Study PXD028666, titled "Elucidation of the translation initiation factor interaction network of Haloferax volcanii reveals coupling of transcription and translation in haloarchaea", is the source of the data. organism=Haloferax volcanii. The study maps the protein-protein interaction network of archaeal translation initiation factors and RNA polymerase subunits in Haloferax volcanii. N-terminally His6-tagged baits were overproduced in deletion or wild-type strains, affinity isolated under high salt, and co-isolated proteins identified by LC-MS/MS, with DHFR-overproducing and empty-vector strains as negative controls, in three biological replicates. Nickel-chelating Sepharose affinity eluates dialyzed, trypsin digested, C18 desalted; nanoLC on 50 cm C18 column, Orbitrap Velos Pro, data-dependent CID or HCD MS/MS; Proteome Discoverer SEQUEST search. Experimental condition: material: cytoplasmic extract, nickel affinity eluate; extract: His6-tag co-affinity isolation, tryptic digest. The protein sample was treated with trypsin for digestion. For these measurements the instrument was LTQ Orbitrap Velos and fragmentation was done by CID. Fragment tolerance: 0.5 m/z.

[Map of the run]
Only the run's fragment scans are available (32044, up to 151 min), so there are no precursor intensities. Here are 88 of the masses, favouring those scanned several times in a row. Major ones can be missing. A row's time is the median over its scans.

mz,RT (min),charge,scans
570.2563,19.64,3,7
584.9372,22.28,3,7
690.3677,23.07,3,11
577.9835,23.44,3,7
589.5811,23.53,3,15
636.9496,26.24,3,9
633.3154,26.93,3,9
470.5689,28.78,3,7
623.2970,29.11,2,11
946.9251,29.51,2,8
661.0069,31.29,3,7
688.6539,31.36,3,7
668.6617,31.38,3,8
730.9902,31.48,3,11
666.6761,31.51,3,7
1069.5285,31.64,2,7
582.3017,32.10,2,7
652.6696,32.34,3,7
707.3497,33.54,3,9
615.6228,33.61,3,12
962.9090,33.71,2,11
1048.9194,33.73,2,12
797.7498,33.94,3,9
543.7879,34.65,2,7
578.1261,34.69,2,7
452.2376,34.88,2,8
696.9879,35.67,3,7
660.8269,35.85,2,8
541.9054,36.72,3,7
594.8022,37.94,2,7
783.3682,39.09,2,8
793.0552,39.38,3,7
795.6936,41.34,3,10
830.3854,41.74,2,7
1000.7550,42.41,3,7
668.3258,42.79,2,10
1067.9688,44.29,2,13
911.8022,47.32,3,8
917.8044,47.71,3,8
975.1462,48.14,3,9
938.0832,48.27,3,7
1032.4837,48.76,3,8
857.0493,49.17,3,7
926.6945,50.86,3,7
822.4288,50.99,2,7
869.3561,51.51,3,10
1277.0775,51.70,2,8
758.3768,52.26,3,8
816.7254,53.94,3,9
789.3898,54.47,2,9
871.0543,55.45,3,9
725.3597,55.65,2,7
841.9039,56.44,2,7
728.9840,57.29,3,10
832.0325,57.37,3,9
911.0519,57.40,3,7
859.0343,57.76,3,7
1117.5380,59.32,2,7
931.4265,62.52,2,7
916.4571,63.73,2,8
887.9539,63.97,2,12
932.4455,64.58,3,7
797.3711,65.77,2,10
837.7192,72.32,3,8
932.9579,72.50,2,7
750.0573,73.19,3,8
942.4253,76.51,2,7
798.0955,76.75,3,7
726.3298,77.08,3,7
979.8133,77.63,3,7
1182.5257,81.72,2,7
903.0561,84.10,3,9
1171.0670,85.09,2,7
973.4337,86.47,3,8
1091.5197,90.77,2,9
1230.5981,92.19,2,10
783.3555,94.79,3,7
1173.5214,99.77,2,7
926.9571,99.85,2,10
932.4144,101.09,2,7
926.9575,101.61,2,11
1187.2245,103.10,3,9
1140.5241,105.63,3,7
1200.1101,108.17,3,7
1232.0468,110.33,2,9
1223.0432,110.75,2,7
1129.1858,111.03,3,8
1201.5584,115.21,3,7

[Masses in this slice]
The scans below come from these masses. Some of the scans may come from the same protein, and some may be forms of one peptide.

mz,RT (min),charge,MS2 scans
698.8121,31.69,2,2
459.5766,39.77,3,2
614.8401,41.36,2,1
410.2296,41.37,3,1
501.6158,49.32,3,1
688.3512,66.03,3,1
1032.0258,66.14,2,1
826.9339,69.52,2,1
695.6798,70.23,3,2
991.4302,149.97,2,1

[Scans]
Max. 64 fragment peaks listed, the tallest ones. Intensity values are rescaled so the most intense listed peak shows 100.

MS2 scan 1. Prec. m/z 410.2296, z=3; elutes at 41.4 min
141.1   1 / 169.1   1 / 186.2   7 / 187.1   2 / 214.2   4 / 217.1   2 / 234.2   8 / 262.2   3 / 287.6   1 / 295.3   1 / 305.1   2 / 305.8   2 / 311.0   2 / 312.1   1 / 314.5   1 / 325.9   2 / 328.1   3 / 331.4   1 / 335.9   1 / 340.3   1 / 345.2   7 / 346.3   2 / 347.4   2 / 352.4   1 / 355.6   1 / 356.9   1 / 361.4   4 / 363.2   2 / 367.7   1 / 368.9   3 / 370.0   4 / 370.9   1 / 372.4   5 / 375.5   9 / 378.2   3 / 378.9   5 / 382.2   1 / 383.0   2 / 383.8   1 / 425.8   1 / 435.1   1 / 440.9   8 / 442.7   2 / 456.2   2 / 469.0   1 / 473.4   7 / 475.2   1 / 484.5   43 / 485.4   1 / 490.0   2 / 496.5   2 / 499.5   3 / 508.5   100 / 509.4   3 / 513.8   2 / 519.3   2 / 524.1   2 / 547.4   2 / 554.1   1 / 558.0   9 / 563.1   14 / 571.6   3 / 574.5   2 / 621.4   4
Peaks accounted for: 186.2 [a2] | 214.2 [b2] | 345.2 [y3] | 378.9 [b7^2+] | 473.4 [y4] | 508.5 [y9^2+] | 558.0 [y10^2+] | 574.5 [y5]
Match: NVGRDITQGLR
Estimated probability: 98%

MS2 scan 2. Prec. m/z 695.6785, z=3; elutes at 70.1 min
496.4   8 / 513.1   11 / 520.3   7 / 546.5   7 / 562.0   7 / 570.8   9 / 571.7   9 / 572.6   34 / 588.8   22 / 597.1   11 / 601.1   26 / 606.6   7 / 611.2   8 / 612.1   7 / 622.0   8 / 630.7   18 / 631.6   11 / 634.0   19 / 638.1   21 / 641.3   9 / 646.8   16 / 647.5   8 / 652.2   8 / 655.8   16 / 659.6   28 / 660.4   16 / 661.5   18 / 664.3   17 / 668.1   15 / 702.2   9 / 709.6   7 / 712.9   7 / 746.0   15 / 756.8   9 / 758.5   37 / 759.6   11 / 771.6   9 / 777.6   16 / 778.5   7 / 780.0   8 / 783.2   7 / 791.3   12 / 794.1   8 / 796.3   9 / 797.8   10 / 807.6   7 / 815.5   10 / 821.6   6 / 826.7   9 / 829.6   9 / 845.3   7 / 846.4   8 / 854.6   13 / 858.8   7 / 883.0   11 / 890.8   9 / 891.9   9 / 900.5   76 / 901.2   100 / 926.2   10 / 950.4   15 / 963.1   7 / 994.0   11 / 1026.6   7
Peaks accounted for: 641.3 [y5-18] | 664.3 [b13^2+] | 758.5 [y6] | 759.6 [y6 M+1] | 900.5 [y16^2+]
Match: VSVPLERDDGSTAVYTGYR
Estimated probability: 90%

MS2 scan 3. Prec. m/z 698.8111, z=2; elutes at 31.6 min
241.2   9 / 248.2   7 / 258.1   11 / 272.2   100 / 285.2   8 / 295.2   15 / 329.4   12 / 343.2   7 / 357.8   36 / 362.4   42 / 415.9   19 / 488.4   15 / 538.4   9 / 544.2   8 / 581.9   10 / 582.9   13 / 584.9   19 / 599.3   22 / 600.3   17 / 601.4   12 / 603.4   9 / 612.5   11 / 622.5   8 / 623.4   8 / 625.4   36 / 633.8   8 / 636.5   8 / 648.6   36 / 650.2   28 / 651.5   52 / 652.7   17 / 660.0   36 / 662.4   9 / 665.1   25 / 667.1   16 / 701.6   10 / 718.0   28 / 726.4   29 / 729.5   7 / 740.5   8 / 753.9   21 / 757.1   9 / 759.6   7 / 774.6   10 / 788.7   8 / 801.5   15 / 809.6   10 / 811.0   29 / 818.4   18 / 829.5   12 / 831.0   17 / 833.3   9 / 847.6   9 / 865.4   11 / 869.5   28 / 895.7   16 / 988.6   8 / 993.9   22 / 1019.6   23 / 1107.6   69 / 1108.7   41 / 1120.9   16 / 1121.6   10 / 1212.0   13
Peaks accounted for: 248.2 [a2] | 258.1 [b2-18] | 272.2 [y2] | 329.4 [b3-18] | 651.5 [y5] | 729.5 [b7-17] | 829.5 [b8-18] | 847.6 [b8 or y7-17] | 1107.6 [b10-18] | 1108.7 [b10-18 M+1] | 1121.6 [y10]
Match: QM[+15.9949]AGENVTYDPR
Estimated probability: 90%

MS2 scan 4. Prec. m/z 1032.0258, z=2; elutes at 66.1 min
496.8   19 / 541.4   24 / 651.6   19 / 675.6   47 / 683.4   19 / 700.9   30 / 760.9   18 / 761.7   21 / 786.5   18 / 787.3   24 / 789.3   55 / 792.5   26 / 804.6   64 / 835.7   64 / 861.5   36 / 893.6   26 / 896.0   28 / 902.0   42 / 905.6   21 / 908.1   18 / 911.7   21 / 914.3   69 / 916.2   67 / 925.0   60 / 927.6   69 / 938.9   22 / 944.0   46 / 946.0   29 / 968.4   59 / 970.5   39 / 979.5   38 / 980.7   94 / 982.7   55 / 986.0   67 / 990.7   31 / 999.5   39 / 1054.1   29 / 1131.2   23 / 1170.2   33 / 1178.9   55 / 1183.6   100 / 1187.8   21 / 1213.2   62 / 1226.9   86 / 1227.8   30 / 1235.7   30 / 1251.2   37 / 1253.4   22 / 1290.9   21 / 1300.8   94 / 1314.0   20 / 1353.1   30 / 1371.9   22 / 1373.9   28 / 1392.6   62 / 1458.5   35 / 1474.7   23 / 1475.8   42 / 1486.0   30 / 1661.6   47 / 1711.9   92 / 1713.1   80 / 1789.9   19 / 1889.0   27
Peaks accounted for: 675.6 [y6] | 786.5 [y7-18] | 804.6 [y7] | 925.0 [y17^2+] | 1226.9 [y11] | 1227.8 [y11 M+1] | 1314.0 [y12] | 1486.0 [y14] | 1711.9 [y16] | 1713.1 [y16 M+1] | 1789.9 [b17] | 1889.0 [b18]
Match: TLHPEDGSPIIVEQGDTVR
Estimated probability: 99%

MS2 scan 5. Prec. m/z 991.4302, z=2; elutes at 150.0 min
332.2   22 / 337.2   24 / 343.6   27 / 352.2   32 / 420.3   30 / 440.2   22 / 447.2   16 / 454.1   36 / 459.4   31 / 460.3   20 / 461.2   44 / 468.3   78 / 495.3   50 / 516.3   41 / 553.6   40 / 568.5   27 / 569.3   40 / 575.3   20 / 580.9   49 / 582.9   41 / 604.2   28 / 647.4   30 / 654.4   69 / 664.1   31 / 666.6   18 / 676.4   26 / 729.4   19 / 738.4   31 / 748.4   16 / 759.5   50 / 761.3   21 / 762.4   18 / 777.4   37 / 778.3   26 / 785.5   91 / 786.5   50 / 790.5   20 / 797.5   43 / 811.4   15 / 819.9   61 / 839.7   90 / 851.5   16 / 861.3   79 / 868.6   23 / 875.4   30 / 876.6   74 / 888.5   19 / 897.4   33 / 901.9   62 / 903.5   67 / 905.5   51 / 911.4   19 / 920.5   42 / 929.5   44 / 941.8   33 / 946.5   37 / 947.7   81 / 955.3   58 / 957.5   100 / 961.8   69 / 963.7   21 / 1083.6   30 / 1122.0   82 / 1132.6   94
Peaks accounted for: none made
Match: none found

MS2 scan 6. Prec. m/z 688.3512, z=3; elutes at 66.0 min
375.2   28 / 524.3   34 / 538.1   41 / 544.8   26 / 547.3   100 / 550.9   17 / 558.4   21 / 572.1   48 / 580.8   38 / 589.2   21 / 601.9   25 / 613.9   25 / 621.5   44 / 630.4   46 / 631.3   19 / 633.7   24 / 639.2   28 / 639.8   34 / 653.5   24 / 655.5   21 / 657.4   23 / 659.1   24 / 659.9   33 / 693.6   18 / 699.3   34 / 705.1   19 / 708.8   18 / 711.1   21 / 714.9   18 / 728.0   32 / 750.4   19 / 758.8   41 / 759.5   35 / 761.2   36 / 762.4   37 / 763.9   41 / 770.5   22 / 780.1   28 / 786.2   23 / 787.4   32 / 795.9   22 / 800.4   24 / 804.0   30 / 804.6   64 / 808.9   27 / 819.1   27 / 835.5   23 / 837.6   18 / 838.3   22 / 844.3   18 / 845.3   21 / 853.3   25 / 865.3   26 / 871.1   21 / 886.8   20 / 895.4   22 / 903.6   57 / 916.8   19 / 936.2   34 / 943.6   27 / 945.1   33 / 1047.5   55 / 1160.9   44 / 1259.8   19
Peaks accounted for: 375.2 [y3] | 524.3 [b10^2+] | 547.3 [y5] | 572.1 [b11-18^2+] | 580.8 [b11^2+] | 613.9 [y11^2+] | 630.4 [b12^2+] | 657.4 [y12^2+ or y6-18] | 693.6 [b6] | 750.4 [b7] | 758.8 [b14^2+] | 787.4 [b15^2+] | 804.6 [y7] | 837.6 [b8] | 845.3 [b16^2+] | 903.6 [y8] | 945.1 [b18^2+] | 1047.5 [b10] | 1160.9 [b11] | 1259.8 [b12]
Match: TLHPEDGSPIIVEQGDTVR
Estimated probability: 99%

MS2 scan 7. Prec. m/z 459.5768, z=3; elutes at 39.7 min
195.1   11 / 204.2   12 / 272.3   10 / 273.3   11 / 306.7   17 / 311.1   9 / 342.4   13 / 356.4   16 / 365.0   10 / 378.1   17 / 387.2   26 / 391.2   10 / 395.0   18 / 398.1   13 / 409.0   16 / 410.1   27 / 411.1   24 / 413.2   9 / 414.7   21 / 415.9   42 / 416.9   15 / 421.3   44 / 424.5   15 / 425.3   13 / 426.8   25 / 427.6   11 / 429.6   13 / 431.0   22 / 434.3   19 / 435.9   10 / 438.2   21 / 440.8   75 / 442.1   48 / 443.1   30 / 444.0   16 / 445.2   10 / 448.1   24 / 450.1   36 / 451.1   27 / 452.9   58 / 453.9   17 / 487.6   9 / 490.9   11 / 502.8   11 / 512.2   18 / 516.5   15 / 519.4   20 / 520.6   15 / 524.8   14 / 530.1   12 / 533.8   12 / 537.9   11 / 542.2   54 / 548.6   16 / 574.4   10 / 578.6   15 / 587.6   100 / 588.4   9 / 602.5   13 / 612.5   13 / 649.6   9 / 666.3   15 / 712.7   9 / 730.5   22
Peaks accounted for: 204.2 [y2] | 272.3 [b2] | 356.4 [b6^2+] | 440.8 [y8^2+] | 519.4 [y5] | 587.6 [b10^2+] | 666.3 [y6]
Match: DRKPDVFTVN[+0.9840]GK
Estimated probability: 90%

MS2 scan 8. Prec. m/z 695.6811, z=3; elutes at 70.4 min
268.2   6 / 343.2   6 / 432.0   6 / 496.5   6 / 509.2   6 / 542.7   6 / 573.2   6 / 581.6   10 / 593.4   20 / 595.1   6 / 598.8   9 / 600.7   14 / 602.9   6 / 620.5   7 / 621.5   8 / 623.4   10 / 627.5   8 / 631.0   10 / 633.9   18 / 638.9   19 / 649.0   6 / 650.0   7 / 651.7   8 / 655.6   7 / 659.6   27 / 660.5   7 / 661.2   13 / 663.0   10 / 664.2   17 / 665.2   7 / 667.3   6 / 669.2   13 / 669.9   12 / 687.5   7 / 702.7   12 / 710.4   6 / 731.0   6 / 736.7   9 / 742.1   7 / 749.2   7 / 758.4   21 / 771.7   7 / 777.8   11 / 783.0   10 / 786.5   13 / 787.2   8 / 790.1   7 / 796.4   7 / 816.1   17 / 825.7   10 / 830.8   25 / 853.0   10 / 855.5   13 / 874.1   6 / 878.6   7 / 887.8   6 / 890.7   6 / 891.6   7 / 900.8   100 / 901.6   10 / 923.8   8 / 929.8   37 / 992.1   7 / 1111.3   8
The same precursor as scan 2 and at about the same time. Shared peaks include that scan's b13^2+, y6 and y16^2+.
Peaks accounted for: 268.2 [b3-18] | 509.2 [y9^2+] | 600.7 [y16^3+] | 633.9 [y17^3+] | 663.0 [y18^3+] | 664.2 [b13^2+] | 731.0 [y13^2+] | 758.4 [y6] | 786.5 [b15-18^2+ or y14-18^2+] | 878.6 [b8-18] | 900.8 [y16^2+]
Match: VSVPLERDDGSTAVYTGYR
Estimated probability: 90%

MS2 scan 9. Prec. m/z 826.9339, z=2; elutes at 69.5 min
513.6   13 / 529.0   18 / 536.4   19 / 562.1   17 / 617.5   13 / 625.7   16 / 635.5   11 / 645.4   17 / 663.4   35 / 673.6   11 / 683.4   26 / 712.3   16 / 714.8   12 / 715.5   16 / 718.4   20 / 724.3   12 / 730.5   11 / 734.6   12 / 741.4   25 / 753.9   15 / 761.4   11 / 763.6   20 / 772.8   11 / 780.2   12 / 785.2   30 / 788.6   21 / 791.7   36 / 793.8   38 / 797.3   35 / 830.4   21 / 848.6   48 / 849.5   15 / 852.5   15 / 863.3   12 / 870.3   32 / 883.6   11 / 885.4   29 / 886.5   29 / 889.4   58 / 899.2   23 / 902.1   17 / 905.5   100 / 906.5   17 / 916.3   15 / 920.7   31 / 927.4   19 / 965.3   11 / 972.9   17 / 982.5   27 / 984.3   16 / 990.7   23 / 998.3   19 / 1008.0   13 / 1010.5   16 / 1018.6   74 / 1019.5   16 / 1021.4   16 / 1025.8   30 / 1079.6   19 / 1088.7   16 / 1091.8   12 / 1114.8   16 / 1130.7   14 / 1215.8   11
Peaks accounted for: 536.4 [b5] | 617.5 [b6-18] | 635.5 [b6] | 645.4 [y7-18] | 663.4 [y7] | 730.5 [b7-18] | 734.6 [y8] | 791.7 [y9] | 848.6 [y10] | 849.5 [y10 M+1] | 905.5 [y11] | 906.5 [y11 M+1] | 990.7 [b11] | 1018.6 [y12] | 1019.5 [y12 M+1] | 1091.8 [b12] | 1130.7 [b13-18]
Match: SYSVVVIGGGATGTGTAR
Estimated probability: 90%

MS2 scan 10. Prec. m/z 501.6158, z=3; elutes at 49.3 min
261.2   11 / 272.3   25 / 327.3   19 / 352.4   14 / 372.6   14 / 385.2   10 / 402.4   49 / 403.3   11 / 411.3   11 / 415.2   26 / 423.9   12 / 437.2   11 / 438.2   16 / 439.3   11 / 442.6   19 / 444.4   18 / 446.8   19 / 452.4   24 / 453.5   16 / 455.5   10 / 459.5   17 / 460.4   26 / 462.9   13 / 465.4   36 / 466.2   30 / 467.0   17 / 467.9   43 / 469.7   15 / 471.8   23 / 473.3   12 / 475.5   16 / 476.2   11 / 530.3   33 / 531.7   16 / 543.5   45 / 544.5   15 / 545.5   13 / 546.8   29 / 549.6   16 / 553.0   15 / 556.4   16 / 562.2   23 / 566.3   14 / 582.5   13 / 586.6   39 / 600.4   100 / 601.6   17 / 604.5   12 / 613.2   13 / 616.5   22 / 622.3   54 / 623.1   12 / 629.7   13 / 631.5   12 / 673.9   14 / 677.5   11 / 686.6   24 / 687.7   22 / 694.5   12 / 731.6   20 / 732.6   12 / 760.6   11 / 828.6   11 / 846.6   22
Peaks accounted for: 261.2 [b2] | 372.6 [y7^2+] | 402.4 [y4] | 403.3 [y4 M+1] | 530.3 [y5] | 586.6 [y11^2+] | 622.3 [y12^2+] | 629.7 [b12^2+] | 631.5 [y6] | 686.6 [y13^2+]
Match: MEALKADITKGVAR
Estimated probability: 99%

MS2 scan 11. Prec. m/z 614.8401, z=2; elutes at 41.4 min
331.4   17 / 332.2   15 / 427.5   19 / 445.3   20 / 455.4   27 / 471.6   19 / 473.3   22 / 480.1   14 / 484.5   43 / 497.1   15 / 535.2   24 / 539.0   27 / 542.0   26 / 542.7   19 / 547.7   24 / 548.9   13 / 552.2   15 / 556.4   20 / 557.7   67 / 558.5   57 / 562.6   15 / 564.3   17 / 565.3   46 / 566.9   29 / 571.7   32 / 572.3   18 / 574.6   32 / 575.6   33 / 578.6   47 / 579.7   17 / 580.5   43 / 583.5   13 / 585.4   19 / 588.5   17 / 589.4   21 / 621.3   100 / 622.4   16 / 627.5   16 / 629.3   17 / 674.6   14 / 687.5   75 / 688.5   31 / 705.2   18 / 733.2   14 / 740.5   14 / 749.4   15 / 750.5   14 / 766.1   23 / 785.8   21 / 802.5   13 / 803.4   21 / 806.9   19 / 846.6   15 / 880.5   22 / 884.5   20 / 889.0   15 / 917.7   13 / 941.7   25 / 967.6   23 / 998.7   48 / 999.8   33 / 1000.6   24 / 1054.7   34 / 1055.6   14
Peaks accounted for: 427.5 [b4] | 455.4 [y4-18] | 473.3 [y4] | 480.1 [y8^2+] | 574.6 [y5] | 687.5 [y6] | 688.5 [y6 M+1] | 802.5 [y7] | 884.5 [b8] | 941.7 [b9] | 1054.7 [b10] | 1055.6 [b10 M+1]
Match: NVGRDITQGLR
Estimated probability: 99%

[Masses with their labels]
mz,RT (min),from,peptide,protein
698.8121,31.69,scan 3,QM[+15.9949]AGENVTYDPR,Multicopper oxidase domain-containing protein (A0A558GBA0)
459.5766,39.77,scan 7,DRKPDVFTVN[+0.9840]GK,Multicopper oxidase domain-containing protein (A0A558GBA0)
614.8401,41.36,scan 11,NVGRDITQGLR,UPF0145 protein JK351_01350 (A0A8T5BX32)
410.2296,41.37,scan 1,NVGRDITQGLR,UPF0145 protein JK351_01350 (A0A8T5BX32)
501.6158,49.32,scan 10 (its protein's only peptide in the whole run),MEALKADITKGVAR,rpl14 (rests on one peptide)
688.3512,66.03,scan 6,TLHPEDGSPIIVEQGDTVR,Multicopper oxidase domain-containing protein (A0A558GBA0)
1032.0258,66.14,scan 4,TLHPEDGSPIIVEQGDTVR,Multicopper oxidase domain-containing protein (A0A558GBA0)
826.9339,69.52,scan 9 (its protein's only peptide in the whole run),SYSVVVIGGGATGTGTAR,gpdA2 (rests on one peptide)
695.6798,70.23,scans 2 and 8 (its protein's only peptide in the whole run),VSVPLERDDGSTAVYTGYR,Glutamate dehydrogenase (A0A558FVQ2) (rests on one peptide)
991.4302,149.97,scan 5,unassigned,-

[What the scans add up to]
- Scans 3, 4, 6 and 7: 3 peptides of Multicopper oxidase domain-containing protein (FQA18_08570, A0A558GBA0). These scans cover residues 231-254 and 259-277 of its 385 residues.